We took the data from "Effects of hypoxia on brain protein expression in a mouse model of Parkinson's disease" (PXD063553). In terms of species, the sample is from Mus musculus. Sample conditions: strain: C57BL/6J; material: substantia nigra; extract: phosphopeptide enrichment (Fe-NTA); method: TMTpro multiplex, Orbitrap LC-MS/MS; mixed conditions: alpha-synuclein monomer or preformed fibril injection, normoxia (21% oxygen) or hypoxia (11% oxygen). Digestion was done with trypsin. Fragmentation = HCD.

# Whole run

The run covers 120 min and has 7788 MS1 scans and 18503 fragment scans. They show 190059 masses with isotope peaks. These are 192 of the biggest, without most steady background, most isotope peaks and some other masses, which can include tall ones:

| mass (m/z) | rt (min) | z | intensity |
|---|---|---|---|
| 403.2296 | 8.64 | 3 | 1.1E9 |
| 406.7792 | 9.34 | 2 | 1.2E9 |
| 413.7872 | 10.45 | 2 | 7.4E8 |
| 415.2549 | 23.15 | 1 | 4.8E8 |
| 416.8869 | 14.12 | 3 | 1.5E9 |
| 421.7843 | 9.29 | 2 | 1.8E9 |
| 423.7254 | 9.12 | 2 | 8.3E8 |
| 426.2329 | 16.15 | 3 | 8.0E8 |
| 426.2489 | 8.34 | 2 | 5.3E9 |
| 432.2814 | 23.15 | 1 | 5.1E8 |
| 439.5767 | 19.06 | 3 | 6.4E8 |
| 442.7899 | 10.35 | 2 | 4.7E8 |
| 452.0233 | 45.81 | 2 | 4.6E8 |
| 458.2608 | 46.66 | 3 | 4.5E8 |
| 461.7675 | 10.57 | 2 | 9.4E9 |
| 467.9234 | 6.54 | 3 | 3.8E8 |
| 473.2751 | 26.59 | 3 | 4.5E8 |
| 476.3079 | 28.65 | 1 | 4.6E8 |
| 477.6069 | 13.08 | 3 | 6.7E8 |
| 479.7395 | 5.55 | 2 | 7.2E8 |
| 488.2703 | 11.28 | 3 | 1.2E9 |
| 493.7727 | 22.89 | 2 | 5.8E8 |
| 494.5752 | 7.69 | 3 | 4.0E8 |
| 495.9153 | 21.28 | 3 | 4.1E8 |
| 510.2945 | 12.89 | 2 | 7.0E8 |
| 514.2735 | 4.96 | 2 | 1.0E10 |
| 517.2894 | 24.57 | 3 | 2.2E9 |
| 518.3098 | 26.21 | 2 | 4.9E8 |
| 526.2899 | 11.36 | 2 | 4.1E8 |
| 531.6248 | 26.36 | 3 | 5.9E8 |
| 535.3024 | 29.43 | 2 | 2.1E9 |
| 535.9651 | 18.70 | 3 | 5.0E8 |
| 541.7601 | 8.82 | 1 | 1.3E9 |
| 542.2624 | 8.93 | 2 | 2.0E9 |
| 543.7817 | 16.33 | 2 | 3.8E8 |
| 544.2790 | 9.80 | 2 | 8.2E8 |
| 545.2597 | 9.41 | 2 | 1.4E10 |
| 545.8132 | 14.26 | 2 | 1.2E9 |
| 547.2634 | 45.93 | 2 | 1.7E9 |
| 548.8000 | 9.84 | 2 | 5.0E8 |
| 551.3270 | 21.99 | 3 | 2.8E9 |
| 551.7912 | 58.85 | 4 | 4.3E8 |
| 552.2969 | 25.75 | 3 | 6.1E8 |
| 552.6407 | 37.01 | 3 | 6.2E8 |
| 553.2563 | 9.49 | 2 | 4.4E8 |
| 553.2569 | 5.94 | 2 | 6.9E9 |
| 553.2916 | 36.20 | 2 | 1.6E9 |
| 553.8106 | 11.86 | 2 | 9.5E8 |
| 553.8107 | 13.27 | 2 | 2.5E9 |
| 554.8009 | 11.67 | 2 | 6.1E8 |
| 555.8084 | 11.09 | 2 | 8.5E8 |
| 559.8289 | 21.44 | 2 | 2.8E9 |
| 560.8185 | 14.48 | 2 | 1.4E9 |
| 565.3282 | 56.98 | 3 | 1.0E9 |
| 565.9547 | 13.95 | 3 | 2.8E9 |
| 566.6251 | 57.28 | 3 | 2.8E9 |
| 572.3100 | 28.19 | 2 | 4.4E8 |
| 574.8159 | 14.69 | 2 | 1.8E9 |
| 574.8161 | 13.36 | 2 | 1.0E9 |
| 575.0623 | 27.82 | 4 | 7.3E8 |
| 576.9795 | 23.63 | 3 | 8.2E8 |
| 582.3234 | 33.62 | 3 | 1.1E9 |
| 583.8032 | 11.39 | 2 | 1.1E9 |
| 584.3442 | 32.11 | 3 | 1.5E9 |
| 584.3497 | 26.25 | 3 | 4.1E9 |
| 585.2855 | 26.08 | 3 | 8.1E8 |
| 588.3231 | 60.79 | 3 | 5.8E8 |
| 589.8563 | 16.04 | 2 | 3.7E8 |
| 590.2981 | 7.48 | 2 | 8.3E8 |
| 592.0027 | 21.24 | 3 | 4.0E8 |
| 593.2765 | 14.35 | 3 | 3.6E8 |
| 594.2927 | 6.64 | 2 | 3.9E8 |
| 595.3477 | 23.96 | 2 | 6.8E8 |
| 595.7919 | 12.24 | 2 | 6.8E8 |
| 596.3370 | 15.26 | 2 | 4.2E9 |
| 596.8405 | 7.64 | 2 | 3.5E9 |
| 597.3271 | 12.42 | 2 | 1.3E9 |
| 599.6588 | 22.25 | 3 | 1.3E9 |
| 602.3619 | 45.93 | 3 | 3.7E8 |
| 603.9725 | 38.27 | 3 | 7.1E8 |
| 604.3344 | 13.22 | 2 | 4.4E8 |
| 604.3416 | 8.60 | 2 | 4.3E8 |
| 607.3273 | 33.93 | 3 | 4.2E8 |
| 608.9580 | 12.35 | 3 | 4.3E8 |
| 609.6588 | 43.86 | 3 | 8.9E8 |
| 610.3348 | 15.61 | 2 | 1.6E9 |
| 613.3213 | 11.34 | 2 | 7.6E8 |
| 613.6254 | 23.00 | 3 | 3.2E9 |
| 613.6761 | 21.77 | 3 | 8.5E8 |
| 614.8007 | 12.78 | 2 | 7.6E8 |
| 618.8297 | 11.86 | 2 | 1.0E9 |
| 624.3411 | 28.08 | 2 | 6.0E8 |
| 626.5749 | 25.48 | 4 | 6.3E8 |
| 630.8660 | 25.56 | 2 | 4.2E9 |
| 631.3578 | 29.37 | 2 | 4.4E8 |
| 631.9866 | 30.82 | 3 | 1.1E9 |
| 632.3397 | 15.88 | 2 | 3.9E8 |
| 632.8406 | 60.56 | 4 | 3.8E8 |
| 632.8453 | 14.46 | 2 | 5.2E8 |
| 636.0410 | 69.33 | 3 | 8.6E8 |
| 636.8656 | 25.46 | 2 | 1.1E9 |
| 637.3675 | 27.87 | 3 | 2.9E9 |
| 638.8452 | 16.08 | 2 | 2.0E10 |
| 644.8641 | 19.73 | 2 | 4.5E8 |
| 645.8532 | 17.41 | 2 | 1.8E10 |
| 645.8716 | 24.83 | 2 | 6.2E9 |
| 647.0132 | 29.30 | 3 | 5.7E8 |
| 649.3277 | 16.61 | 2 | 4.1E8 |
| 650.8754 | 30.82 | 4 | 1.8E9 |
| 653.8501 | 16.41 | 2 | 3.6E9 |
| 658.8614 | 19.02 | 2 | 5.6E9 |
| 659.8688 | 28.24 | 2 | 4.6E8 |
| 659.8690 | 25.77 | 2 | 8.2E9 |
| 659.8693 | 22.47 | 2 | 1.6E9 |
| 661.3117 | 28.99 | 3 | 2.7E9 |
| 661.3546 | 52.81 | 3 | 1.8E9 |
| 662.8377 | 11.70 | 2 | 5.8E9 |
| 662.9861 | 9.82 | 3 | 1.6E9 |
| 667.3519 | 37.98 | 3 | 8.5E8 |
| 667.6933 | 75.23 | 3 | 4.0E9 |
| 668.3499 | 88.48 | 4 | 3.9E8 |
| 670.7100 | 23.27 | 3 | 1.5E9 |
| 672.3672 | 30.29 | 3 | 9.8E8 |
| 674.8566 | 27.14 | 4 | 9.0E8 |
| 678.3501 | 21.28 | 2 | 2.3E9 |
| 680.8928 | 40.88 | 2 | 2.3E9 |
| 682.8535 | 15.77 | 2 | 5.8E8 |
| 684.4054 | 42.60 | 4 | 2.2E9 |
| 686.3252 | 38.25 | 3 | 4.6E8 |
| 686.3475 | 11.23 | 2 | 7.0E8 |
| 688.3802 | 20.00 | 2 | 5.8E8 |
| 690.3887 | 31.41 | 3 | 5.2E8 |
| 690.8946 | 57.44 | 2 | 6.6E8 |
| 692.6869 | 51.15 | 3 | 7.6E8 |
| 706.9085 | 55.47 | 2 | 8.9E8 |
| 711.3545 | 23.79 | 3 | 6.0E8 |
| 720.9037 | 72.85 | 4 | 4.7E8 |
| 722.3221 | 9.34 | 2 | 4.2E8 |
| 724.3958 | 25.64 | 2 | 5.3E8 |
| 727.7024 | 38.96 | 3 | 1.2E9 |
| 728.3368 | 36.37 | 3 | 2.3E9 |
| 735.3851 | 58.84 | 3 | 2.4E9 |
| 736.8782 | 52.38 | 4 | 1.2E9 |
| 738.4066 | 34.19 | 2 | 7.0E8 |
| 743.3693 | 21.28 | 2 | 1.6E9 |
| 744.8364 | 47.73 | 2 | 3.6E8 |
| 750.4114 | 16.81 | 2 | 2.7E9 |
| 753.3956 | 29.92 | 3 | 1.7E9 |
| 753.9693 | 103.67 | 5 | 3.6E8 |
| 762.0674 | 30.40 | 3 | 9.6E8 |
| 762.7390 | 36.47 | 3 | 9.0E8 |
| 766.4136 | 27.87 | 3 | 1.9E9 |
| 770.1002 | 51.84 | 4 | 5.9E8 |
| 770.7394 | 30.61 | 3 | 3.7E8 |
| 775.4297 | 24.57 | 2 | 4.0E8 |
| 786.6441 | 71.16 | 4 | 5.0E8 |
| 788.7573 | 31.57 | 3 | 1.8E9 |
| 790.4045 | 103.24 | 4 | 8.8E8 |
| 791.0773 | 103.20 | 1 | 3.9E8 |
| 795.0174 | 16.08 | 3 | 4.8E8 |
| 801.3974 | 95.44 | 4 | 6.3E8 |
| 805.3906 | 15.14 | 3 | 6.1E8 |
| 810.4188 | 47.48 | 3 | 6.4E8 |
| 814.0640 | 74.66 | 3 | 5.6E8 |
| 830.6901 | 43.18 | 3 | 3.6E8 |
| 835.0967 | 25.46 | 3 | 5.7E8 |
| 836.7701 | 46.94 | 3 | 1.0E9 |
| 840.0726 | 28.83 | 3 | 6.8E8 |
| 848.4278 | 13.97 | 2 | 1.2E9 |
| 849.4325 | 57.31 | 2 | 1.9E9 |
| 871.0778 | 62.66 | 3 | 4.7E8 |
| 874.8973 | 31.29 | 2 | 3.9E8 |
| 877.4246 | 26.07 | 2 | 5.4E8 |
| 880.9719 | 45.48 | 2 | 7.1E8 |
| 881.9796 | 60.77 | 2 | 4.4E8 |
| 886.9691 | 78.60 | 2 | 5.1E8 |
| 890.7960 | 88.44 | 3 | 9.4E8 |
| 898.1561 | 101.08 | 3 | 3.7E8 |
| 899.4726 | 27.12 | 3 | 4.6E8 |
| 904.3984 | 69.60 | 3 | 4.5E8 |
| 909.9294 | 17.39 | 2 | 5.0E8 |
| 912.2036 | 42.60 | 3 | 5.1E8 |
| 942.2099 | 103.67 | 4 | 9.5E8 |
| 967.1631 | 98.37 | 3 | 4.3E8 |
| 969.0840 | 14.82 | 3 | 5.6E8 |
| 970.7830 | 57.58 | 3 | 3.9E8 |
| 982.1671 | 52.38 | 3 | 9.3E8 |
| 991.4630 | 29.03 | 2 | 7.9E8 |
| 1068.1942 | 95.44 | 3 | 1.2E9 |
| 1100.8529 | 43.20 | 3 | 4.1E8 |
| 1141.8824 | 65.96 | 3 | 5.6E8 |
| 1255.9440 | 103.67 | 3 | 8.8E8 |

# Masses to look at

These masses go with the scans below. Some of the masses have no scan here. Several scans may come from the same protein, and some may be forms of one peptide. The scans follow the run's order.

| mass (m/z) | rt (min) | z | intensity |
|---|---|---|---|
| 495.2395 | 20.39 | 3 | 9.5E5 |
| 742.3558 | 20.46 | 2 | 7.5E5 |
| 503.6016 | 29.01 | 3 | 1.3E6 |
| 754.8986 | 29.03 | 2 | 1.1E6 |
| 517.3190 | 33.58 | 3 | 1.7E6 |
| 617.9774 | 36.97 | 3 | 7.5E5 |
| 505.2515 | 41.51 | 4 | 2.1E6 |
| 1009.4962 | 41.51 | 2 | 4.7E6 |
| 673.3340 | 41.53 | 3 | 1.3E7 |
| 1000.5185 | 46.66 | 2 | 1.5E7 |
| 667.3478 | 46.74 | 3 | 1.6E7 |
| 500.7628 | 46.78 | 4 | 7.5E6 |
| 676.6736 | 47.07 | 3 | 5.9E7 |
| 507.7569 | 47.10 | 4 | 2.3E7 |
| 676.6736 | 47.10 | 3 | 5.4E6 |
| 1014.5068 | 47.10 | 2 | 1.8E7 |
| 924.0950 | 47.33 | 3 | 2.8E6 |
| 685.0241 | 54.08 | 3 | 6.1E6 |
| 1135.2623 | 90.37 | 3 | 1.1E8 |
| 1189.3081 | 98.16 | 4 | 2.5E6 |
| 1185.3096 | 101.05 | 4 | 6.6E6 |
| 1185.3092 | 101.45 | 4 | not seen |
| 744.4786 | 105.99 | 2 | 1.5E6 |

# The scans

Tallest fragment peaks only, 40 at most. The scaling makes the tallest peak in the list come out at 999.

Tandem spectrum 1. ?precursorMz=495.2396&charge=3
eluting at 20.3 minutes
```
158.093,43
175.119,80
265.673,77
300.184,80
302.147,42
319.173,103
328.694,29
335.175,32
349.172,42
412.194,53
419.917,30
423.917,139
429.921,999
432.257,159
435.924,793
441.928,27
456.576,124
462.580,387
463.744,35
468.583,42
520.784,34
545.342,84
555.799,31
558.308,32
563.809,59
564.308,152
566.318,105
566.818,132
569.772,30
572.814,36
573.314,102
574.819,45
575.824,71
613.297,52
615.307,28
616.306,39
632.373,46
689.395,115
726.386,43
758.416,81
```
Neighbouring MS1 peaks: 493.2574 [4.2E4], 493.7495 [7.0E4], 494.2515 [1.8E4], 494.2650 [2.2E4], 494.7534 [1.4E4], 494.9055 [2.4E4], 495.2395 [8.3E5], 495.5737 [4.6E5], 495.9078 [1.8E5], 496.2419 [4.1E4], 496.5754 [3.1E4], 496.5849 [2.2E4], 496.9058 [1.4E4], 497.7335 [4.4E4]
Best match: [TMTpro]-S[Phospho]RS[Phospho]GSIIGSR
Probability correct: 99%
Alternative assignments: -
Protein: Serine/arginine-rich splicing factor 7 (Srsf7, Q8BL97)
Peak labels: 158.093 = y1-NH3, 175.119 = y1, 265.673 = b2-H3PO4 2+, 302.147 = y3-NH3, 319.173 = y3, 349.172 = b3-H3PO4 2+, 432.257 = y4, 462.580 = p-H3PO4 3+, 545.342 = y5, 632.373 = y6, 689.395 = y7, 758.416 = y8-H3PO4

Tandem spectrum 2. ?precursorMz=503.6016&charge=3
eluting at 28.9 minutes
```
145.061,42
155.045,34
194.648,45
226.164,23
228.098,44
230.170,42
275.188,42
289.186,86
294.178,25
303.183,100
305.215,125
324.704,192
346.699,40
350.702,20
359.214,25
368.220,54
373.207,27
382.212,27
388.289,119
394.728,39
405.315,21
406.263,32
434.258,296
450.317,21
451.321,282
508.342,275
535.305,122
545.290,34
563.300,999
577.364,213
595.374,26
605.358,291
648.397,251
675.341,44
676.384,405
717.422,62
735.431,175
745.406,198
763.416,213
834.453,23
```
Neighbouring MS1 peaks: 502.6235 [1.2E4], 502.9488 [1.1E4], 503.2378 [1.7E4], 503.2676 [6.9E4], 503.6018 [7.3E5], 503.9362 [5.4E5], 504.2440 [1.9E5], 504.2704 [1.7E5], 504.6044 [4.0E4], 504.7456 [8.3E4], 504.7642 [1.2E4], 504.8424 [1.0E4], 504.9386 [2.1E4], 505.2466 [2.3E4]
Best match: [TMTpro]-EELSAS[Phospho]GK[TMTpro]
Probability correct: 99%
Alternative assignments: -
Protein: Apoptosis-inducing factor 3 (Aifm3, Q3TY86)
Peak labels: 226.164 = y1 2+, 289.186 = y3-H3PO4 2+, 305.215 = whole tag, 324.704 = y4-H3PO4 2+, 368.220 = y5-H3PO4 2+, 406.263 = a1, 434.258 = b1, 451.321 = y1, 508.342 = y2, 535.305 = a2, 545.290 = b2-H2O, 563.300 = b2, 577.364 = y3-H3PO4, 675.341 = y3, 676.384 = b3, 735.431 = y5-H3PO4, 745.406 = b4-H2O, 763.416 = b4, 834.453 = b5

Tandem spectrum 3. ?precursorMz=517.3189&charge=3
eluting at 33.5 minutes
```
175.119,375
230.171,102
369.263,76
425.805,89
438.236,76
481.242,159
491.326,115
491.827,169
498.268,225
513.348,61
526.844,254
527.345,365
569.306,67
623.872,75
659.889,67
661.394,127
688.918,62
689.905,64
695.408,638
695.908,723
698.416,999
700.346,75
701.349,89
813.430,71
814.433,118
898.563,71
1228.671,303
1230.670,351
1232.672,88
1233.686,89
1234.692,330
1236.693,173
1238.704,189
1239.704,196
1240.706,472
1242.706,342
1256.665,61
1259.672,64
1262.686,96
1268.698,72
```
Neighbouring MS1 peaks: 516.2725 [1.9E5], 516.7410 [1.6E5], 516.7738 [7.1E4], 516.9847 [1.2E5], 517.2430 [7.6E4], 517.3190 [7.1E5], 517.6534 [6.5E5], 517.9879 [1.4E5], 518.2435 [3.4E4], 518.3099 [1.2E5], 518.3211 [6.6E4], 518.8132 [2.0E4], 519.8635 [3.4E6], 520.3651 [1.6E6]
Best match: [TMTpro]-K[TMTpro]IMAPPER
Probability correct: 99%
Alternative assignments: -
Protein: Capping protein inhibiting regulator of actin like (Cracdl, E9Q3M9)
Peak labels: 175.119 = y1, 369.263 = b1 2+, 425.805 = b2 2+, 481.242 = y4-NH3, 491.326 = b3 2+, 498.268 = y4, 526.844 = b4 2+, 569.306 = y5, 700.346 = y6, 813.430 = y7

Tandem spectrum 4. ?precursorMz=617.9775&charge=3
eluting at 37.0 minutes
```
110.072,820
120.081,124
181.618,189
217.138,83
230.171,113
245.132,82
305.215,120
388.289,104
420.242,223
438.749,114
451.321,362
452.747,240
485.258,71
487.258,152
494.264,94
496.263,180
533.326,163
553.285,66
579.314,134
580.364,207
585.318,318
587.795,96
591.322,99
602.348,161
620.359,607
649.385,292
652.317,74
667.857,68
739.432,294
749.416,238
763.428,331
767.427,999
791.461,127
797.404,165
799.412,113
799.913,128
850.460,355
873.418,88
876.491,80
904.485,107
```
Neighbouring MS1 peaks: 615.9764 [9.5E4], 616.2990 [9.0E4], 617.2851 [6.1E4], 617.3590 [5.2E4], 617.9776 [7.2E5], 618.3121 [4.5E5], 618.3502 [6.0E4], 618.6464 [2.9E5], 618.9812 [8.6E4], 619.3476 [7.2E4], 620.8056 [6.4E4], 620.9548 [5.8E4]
Best match: [TMTpro]-DLSFHSNS[Phospho]EK[TMTpro]
Probability correct: 99%
Alternative assignments: -
Protein: Immunoglobulin-like domain-containing receptor 2 (Ildr2, B5TVM2)
Peak labels: 110.072 = Imm-H, 120.081 = Imm-F, 305.215 = whole tag, 420.242 = b1, 451.321 = y1, 452.747 = b5 2+, 487.258 = b6-H2O 2+, 494.264 = y6-H3PO4 2+, 496.263 = b6 2+, 533.326 = b2, 553.285 = b7 2+, 580.364 = y2, 585.318 = p-H3PO4 3+, 587.795 = b8-H3PO4 2+, 602.348 = b3-H2O, 620.359 = b3, 649.385 = y3-H3PO4, 652.317 = b9-H3PO4 2+, 667.857 = y9-H3PO4 2+, 739.432 = a4, 749.416 = b4-H2O, 763.428 = y4-H3PO4, 767.427 = b4, 850.460 = y5-H3PO4, 876.491 = a5, 904.485 = b5

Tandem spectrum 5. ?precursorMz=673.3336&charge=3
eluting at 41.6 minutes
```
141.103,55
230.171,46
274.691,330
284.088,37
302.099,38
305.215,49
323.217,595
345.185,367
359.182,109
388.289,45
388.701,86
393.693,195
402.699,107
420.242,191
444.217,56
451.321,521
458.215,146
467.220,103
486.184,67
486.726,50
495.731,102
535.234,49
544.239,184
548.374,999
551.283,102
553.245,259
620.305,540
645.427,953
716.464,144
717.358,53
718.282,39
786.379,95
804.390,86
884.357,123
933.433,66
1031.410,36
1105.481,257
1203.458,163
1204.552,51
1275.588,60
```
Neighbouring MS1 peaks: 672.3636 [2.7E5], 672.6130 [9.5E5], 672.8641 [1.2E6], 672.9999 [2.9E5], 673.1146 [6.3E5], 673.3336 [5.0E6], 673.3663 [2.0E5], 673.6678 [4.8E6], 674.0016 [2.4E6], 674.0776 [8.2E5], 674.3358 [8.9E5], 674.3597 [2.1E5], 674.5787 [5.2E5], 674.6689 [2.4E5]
Best match: [TMTpro]-DMS[Phospho]PSEGDVAPPK[TMTpro]
Probability correct: 99%
Alternative assignments: -
Protein: Capping protein inhibiting regulator of actin like (Cracdl, E9Q3M9)
Peak labels: 274.691 = y2 2+, 284.088 = internal-EGD-H2O, 302.099 = internal-EGD, 305.215 = whole tag, 323.217 = y3 2+, 420.242 = b1, 451.321 = y1, 486.184 = internal-PSEGD, 548.374 = y2, 551.283 = b2, 620.305 = b3-H3PO4, 645.427 = y3, 716.464 = y4, 717.358 = b4-H3PO4, 718.282 = b3, 804.390 = b5-H3PO4, 884.357 = b5-H2O, 933.433 = b6-H3PO4, 1031.410 = b6, 1105.481 = b8-H3PO4, 1203.458 = b8, 1204.552 = b9-H3PO4, 1275.588 = b10-H3PO4

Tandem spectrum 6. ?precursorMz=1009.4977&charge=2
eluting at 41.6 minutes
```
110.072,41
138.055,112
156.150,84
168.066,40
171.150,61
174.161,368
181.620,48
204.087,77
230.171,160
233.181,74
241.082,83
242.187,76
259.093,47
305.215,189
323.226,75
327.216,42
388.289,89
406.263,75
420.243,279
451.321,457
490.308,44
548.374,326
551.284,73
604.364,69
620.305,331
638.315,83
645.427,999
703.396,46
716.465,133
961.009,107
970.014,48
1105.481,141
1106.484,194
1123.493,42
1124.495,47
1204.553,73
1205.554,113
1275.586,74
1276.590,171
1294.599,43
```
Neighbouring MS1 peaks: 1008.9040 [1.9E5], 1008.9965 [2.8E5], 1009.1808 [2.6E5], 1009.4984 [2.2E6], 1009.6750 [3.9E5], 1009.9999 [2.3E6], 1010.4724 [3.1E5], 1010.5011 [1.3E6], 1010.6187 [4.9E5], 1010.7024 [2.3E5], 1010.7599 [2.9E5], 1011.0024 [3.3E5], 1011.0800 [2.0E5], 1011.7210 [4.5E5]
Same neutral mass as scan 5, in a different charge state and at about the same time. A modification may sit on another residue here, which would move the fragments between the two sites. The peaks in common include that scan's b1, b2, y1, y2, y3 and y4.
Best match: [TMTpro]-DMSPS[Phospho]EGDVAPPK[TMTpro]
Probability correct: 55%
Alternative assignments: [TMTpro]-DMS[Phospho]PSEGDVAPPK[TMTpro] (45%)
Protein: Capping protein inhibiting regulator of actin like (Cracdl, E9Q3M9)
Peak labels, taking the likeliest candidate: 305.215 = whole tag, 420.243 = b1, 451.321 = y1, 548.374 = y2, 551.284 = b2, 620.305 = b3-H2O, 638.315 = b3, 645.427 = y3, 716.465 = y4, 1105.481 = b8-H3PO4, 1106.484 = b8-H3PO4 iso1, 1204.553 = b9-H3PO4, 1275.586 = b10-H3PO4

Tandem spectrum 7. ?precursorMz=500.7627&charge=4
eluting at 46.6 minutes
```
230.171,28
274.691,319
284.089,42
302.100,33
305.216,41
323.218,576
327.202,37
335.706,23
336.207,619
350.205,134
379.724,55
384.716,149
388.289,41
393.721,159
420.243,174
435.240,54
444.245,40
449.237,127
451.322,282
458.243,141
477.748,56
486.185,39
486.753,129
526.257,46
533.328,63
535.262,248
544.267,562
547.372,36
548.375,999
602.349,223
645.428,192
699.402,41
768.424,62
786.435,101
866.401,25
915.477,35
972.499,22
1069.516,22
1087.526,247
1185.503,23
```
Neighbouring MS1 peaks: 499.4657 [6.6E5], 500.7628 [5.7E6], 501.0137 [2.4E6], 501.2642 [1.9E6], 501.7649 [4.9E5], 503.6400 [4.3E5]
Best match: [TMTpro]-DLS[Phospho]PSEGDVAPPK[TMTpro]
Probability correct: 99%
Alternative assignments: -
Protein: Capping protein inhibiting regulator of actin like (Cracdl, E9Q3M9)
Peak labels: 274.691 = y2 2+, 284.089 = internal-EGD-H2O, 302.100 = internal-EGD, 305.216 = whole tag, 323.218 = y3 2+, 420.243 = b1, 451.322 = y1, 486.185 = internal-PSEGD, 533.328 = b2, 548.375 = y2, 602.349 = b3-H3PO4, 645.428 = y3, 699.402 = b4-H3PO4, 786.435 = b5-H3PO4, 866.401 = b5-H2O, 915.477 = b6-H3PO4, 972.499 = b7-H3PO4, 1087.526 = b8-H3PO4, 1185.503 = b8

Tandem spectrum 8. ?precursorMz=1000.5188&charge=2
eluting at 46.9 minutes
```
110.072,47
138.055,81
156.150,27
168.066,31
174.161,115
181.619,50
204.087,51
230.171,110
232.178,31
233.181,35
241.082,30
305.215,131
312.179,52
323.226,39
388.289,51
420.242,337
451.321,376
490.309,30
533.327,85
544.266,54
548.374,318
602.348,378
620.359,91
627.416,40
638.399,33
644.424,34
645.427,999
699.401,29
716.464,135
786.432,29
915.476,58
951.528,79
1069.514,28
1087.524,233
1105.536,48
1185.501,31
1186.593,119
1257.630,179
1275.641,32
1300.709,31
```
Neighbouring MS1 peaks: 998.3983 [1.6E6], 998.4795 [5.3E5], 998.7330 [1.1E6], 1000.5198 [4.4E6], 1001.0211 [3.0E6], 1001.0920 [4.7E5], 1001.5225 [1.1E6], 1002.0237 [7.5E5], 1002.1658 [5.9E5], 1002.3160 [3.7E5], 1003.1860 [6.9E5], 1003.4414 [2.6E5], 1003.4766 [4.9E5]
Same neutral mass as scan 7, at another charge and at about the same time. Shared peaks include scan 7's b1, b2, b8, y1, y2 and y3.
Best match: [TMTpro]-DLS[Phospho]PSEGDVAPPK[TMTpro]
Probability correct: 95%
Alternative assignments: [TMTpro]-DLSPS[Phospho]EGDVAPPK[TMTpro] (5%)
Protein: Capping protein inhibiting regulator of actin like (Cracdl, E9Q3M9)
Peak labels, taking the likeliest candidate: 305.215 = whole tag, 420.242 = b1, 451.321 = y1, 533.327 = b2, 548.374 = y2, 602.348 = b3-H3PO4, 627.416 = y3-H2O, 645.427 = y3, 699.401 = b4-H3PO4, 716.464 = y4, 786.432 = b5-H3PO4, 915.476 = b6-H3PO4, 951.528 = p-H3PO4 2+, 1087.524 = b8-H3PO4, 1185.501 = b8, 1186.593 = b9-H3PO4, 1257.630 = b10-H3PO4, 1300.709 = y10

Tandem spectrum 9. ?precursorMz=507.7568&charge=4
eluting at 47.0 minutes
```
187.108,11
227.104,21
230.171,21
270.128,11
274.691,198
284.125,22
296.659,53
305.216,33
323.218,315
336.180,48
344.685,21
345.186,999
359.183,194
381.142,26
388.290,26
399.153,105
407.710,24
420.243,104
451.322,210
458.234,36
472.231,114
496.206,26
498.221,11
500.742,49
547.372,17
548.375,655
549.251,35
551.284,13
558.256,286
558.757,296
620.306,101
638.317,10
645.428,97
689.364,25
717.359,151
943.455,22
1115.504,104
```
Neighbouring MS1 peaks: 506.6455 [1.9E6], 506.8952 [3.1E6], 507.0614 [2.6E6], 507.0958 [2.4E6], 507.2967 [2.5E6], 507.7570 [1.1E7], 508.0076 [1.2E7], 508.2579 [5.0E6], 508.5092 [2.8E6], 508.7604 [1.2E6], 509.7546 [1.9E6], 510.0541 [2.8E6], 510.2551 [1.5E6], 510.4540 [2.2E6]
Best match: [TMTpro]-DMS[Phospho]PPEGDVAPPK[TMTpro]
Probability correct: 99%
Alternative assignments: -
Protein: Capping protein inhibiting regulator of actin like (Cracdl, E9Q3M9)
Peak labels: 227.104 = internal-PE, 274.691 = y2 2+, 284.125 = internal-PEG, 305.216 = whole tag, 323.218 = y3 2+, 399.153 = internal-PEGD, 420.243 = b1, 451.322 = y1, 496.206 = internal-PPEGD, 498.221 = internal-PEGDV, 548.375 = y2, 551.284 = b2, 620.306 = b3-H3PO4, 645.428 = y3, 717.359 = b4-H3PO4, 943.455 = b6-H3PO4, 1115.504 = b8-H3PO4

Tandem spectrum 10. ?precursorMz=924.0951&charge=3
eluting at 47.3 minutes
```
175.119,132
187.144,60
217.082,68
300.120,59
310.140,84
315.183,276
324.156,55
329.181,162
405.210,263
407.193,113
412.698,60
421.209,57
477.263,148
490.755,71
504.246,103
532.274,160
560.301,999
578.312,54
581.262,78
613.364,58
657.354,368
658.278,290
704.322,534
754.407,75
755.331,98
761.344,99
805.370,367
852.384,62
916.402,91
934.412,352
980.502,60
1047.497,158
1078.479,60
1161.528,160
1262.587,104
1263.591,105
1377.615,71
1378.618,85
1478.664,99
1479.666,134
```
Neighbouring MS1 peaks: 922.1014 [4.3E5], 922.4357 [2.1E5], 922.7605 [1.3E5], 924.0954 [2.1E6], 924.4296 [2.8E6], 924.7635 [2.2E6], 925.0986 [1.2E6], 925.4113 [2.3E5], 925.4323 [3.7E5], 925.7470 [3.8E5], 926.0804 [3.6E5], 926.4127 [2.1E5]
Best match: [TMTpro]-GDT[Phospho]PPPETITDTNLETPSDTER
Probability correct: 99%
Alternative assignments: -
Protein: Capping protein inhibiting regulator of actin like (Cracdl, E9Q3M9)
Peak labels: 175.119 = y1, 217.082 = internal-TD, 300.120 = internal-PSD, 324.156 = internal-PPE, 329.181 = internal-TNL, 405.210 = y3, 421.209 = internal-PPPE, 477.263 = b2, 560.301 = b3-H3PO4, 657.354 = b4-H3PO4, 658.278 = b3, 704.322 = y6, 754.407 = b5-H3PO4, 755.331 = b4, 805.370 = y7, 852.384 = b5, 916.402 = y8-H2O, 934.412 = y8, 980.502 = b7-H3PO4, 1047.497 = y9, 1078.479 = b7, 1262.587 = y11, 1263.591 = y11 iso1, 1377.615 = y12, 1378.618 = y12 iso1, 1478.664 = y13, 1479.666 = y13 iso1

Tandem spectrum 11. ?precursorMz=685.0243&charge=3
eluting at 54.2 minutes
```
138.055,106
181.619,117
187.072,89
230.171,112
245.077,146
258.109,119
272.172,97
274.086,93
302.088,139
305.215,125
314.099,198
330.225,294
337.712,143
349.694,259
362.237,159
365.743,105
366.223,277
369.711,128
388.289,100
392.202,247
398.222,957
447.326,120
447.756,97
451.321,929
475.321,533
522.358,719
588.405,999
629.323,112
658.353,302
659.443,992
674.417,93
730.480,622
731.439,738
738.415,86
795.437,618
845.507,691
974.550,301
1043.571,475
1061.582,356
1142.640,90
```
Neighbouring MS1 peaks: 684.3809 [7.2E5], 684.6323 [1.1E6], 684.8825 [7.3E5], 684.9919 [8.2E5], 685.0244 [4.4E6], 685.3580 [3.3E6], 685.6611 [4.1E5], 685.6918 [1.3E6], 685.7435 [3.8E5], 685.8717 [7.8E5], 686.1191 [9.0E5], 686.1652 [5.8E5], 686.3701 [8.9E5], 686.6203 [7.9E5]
Best match: [TMTpro]-GILAADESVGS[Phospho]M[Oxidation]AK[TMTpro]
Probability correct: 99%
Alternative assignments: -
Protein: Fructose-bisphosphate aldolase C (Aldoc, P05063)
Peak labels: 187.072 = internal-AD, 245.077 = internal-DE, 258.109 = internal-AAD, 305.215 = whole tag, 362.237 = b1, 369.711 = y4-H3PO4 2+, 398.222 = y5-H3PO4 2+, 447.326 = a2, 447.756 = y6-H3PO4 2+, 451.321 = y1, 475.321 = b2, 522.358 = y2, 588.405 = b3, 659.443 = b4, 730.480 = b5, 738.415 = y4-H3PO4, 795.437 = y5-H3PO4, 845.507 = b6, 974.550 = b7, 1043.571 = b8-H2O, 1061.582 = b8, 1142.640 = b9-H2O

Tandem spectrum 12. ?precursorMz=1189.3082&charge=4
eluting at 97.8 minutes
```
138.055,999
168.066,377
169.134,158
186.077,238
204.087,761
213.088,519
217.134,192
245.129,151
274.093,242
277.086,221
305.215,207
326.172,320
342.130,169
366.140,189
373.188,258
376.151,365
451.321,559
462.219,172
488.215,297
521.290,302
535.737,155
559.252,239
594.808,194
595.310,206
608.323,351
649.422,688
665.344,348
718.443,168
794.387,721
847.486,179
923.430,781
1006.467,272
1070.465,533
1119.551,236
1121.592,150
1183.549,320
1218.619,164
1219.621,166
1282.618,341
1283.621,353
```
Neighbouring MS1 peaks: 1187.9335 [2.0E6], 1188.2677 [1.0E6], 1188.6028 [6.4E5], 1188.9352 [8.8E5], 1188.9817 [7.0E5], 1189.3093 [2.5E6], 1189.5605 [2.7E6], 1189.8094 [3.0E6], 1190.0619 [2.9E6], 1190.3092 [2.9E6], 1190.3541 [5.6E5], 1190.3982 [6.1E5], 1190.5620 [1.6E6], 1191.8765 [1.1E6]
Best match: [TMTpro]-SESGEEM[Oxidation]LVPFQDAPVEVEENTELPDYLPEDES[Phospho]PTK[TMTpro]
Probability correct: 90%
Alternative assignments: -
Protein: Armadillo repeat-containing protein 1 (Armc1, Q9D7A8)
Peak labels: 213.088 = internal-PD, 217.134 = internal-PF-CO, 245.129 = internal-PF, 277.086 = internal-EM[Oxidation], 305.215 = whole tag, 326.172 = internal-PVE, 342.130 = internal-PED, 373.188 = internal-PFQ, 376.151 = internal-PDY, 451.321 = y1, 488.215 = internal-PFQD, 521.290 = b2, 559.252 = internal-PFQDA, 594.808 = y8-H3PO4 2+, 595.310 = y8-H3PO4 2+ iso1, 608.323 = b3, 649.422 = y3, 665.344 = b4, 718.443 = y4-H3PO4, 794.387 = b5, 847.486 = y5-H3PO4, 923.430 = b6, 1006.467 = b7-CH4SO, 1070.465 = b7, 1119.551 = b8-CH4SO, 1183.549 = b8, 1218.619 = b9-CH4SO, 1219.621 = b9-CH4SO iso1, 1282.618 = b9, 1283.621 = b9 iso1

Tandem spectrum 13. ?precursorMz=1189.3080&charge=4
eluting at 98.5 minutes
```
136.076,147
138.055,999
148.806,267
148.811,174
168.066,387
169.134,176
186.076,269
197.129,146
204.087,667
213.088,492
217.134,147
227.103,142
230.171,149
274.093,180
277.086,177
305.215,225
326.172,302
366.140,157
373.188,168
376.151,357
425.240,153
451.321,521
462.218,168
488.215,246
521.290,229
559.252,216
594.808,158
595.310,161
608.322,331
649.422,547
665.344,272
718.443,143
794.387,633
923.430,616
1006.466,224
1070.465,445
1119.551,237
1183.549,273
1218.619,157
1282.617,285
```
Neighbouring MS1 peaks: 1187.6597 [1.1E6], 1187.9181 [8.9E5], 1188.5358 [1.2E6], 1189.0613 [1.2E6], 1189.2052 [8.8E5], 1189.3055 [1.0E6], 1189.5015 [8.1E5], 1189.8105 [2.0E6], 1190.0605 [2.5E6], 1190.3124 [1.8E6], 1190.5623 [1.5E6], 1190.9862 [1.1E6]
The same precursor as scan 12. Recurring here: scan 12's b4, b5, b6, b7, b8, b9, y1 and y3.
Best match: [TMTpro]-SESGEEM[Oxidation]LVPFQDAPVEVEENTELPDYLPEDES[Phospho]PTK[TMTpro]
Probability correct: 90%
Alternative assignments: -
Protein: Armadillo repeat-containing protein 1 (Armc1, Q9D7A8)
Peak labels: 136.076 = Imm-Y, 305.215 = whole tag, 326.172 = internal-PVE, 373.188 = internal-PFQ, 376.151 = internal-PDY, 425.240 = internal-PVEV, 451.321 = y1, 488.215 = internal-PFQD, 521.290 = b2, 559.252 = internal-PFQDA, 594.808 = y8-H3PO4 2+, 595.310 = y8-H3PO4 2+ iso1, 608.322 = b3, 649.422 = y3, 665.344 = b4, 718.443 = y4-H3PO4, 794.387 = b5, 923.430 = b6, 1006.466 = b7-CH4SO, 1070.465 = b7, 1119.551 = b8-CH4SO, 1183.549 = b8, 1218.619 = b9-CH4SO, 1282.617 = b9

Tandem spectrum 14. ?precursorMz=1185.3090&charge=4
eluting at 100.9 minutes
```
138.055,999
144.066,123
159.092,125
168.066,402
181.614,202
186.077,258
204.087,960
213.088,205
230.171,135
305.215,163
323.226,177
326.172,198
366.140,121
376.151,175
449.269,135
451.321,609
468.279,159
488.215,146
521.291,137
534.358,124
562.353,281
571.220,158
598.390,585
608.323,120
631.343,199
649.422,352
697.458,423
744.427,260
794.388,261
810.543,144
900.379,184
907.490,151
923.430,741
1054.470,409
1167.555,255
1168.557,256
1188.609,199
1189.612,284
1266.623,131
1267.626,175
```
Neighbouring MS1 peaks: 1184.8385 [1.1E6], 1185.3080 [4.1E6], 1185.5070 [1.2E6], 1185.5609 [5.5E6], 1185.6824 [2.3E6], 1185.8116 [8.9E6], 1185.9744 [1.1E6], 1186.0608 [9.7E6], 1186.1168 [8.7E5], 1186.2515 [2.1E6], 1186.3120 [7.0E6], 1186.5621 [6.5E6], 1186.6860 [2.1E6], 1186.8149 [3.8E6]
Compared with scan 13, the neutral mass is about 16.00 Da lighter. The peaks in common include scan 13's b2, b3, b5, b6, y1 and y3. Shifted by that mass: scan 13's b7 to 1054.470, b8 to 1167.555, b9 to 1266.623.
Best match: [TMTpro]-SESGEEMLVPFQDAPVEVEENTELPDYLPEDES[Phospho]PTK[TMTpro]
Probability correct: 90%
Alternative assignments: -
Protein: Armadillo repeat-containing protein 1 (Armc1, Q9D7A8)
Peak labels: 305.215 = whole tag, 326.172 = internal-PVE, 376.151 = internal-PDY, 451.321 = y1, 488.215 = internal-PFQD, 521.291 = b2, 534.358 = y2-H2O, 608.323 = b3, 649.422 = y3, 794.388 = b5, 923.430 = b6, 1054.470 = b7, 1167.555 = b8, 1168.557 = b8 iso1, 1188.609 = y8-H3PO4, 1189.612 = y8-H3PO4 iso1, 1266.623 = b9, 1267.626 = b9 iso1

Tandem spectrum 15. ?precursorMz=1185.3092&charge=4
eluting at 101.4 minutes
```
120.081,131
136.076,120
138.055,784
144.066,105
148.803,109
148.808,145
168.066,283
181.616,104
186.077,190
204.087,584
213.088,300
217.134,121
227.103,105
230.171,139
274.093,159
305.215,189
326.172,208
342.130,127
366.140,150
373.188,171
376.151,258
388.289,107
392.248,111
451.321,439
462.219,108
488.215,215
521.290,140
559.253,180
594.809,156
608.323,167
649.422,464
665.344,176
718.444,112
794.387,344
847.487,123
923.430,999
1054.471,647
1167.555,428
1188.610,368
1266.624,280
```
The same precursor as scan 14. The peaks in common include that scan's b3, b5, b6, b7, b8, b9, y1 and y3.
Best match: [TMTpro]-SESGEEMLVPFQDAPVEVEENTELPDYLPEDES[Phospho]PTK[TMTpro]
Probability correct: 90%
Alternative assignments: -
Protein: Armadillo repeat-containing protein 1 (Armc1, Q9D7A8)
Peak labels: 120.081 = Imm-F, 136.076 = Imm-Y, 213.088 = internal-PD, 227.103 = internal-PE, 305.215 = whole tag, 326.172 = internal-PVE, 342.130 = internal-PED, 373.188 = internal-PFQ, 376.151 = internal-PDY, 392.248 = b1, 451.321 = y1, 488.215 = internal-PFQD, 521.290 = b2, 559.253 = internal-PFQDA, 594.809 = y8-H3PO4 2+, 608.323 = b3, 649.422 = y3, 665.344 = b4, 718.444 = y4-H3PO4, 794.387 = b5, 847.487 = y5-H3PO4, 923.430 = b6, 1054.471 = b7, 1167.555 = b8, 1188.610 = y8-H3PO4, 1266.624 = b9

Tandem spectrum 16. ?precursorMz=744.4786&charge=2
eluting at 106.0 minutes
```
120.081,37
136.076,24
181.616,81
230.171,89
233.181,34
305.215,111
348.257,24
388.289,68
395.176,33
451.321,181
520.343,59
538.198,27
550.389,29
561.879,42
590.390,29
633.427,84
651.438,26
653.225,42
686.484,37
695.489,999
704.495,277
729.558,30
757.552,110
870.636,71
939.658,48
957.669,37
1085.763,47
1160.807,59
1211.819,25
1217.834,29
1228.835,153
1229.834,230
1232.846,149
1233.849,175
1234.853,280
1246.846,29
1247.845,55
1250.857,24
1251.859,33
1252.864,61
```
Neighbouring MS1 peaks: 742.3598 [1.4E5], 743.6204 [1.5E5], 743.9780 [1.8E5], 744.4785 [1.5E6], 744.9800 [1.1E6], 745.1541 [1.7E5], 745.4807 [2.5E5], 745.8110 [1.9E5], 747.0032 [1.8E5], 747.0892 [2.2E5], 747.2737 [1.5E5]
Best match: [TMTpro]-ILLLS[Phospho]LK[TMTpro]
Probability correct: 10%
Alternative assignments: [TMTpro]-LLLLS[Phospho]IK[TMTpro] (10%); [TMTpro]-LLLIS[Phospho]LK[TMTpro] (10%); [TMTpro]-LLILS[Phospho]LK[TMTpro] (10%); none of these (60%)
Protein: Interleukin-31 receptor subunit alpha (Il31ra, Q8K5B1) (or a close relative), if the peptide is right
Peak labels, taking the likeliest candidate: 305.215 = whole tag, 451.321 = y1, 633.427 = y3-H3PO4, 695.489 = p-H3PO4 2+, 729.558 = a4, 757.552 = b4, 939.658 = b6-H3PO4

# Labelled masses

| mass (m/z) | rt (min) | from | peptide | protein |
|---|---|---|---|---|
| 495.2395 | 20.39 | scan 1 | [TMTpro]-S[Phospho]RS[Phospho]GSIIGSR | Srsf7 |
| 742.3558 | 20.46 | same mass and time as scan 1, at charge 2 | [TMTpro]-S[Phospho]RS[Phospho]GSIIGSR | Srsf7 |
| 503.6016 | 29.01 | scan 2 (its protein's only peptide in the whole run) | [TMTpro]-EELSAS[Phospho]GK[TMTpro] | Aifm3 (rests on one peptide) |
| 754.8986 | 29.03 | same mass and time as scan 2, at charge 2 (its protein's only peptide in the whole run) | [TMTpro]-EELSAS[Phospho]GK[TMTpro] | Aifm3 (rests on one peptide) |
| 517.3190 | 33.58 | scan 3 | [TMTpro]-K[TMTpro]IMAPPER | Cracdl |
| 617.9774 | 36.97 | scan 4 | [TMTpro]-DLSFHSNS[Phospho]EK[TMTpro] | Ildr2 |
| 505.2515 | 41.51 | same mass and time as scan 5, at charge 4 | [TMTpro]-DMS[Phospho]PSEGDVAPPK[TMTpro] | Cracdl |
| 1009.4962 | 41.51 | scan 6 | [TMTpro]-DMSPS[Phospho]EGDVAPPK[TMTpro] (site uncertain) | Cracdl |
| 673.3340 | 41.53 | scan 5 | [TMTpro]-DMS[Phospho]PSEGDVAPPK[TMTpro] | Cracdl |
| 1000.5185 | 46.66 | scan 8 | [TMTpro]-DLS[Phospho]PSEGDVAPPK[TMTpro] (site uncertain) | Cracdl |
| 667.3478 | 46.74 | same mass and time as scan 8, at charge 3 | [TMTpro]-DLS[Phospho]PSEGDVAPPK[TMTpro] (site uncertain) | Cracdl |
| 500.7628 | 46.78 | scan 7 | [TMTpro]-DLS[Phospho]PSEGDVAPPK[TMTpro] | Cracdl |
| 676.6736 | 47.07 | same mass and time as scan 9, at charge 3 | [TMTpro]-DMS[Phospho]PPEGDVAPPK[TMTpro] | Cracdl |
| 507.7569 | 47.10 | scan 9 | [TMTpro]-DMS[Phospho]PPEGDVAPPK[TMTpro] | Cracdl |
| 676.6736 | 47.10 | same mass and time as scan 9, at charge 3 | [TMTpro]-DMS[Phospho]PPEGDVAPPK[TMTpro] | Cracdl |
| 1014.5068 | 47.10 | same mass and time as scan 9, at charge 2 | [TMTpro]-DMS[Phospho]PPEGDVAPPK[TMTpro] | Cracdl |
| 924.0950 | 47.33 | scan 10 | [TMTpro]-GDT[Phospho]PPPETITDTNLETPSDTER | Cracdl |
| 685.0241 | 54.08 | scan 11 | [TMTpro]-GILAADESVGS[Phospho]M[Oxidation]AK[TMTpro] | Aldoc |
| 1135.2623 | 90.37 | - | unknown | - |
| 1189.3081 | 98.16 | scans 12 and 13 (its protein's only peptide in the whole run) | [TMTpro]-SESGEEM[Oxidation]LVPFQDAPVEVEENTELPDYLPEDES[Phospho]PTK[TMTpro] | Armc1 (rests on one peptide) |
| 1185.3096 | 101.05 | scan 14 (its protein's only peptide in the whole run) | [TMTpro]-SESGEEMLVPFQDAPVEVEENTELPDYLPEDES[Phospho]PTK[TMTpro] | Armc1 (rests on one peptide) |
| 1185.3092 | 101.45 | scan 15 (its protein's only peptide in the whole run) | [TMTpro]-SESGEEMLVPFQDAPVEVEENTELPDYLPEDES[Phospho]PTK[TMTpro] | Armc1 (rests on one peptide) |
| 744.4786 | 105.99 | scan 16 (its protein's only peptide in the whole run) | [TMTpro]-ILLLS[Phospho]LK[TMTpro] (only a guess) | Il31ra (or a close relative), if the peptide is right (rests on one peptide) |

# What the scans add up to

- Scans 3, 5, 6, 7, 8, 9 and 10: 5 peptides of Capping protein inhibiting regulator of actin like (Cracdl, E9Q3M9). These scans cover residues 505-525, 568-580, 610-622 and 658-679 of its 1175 residues.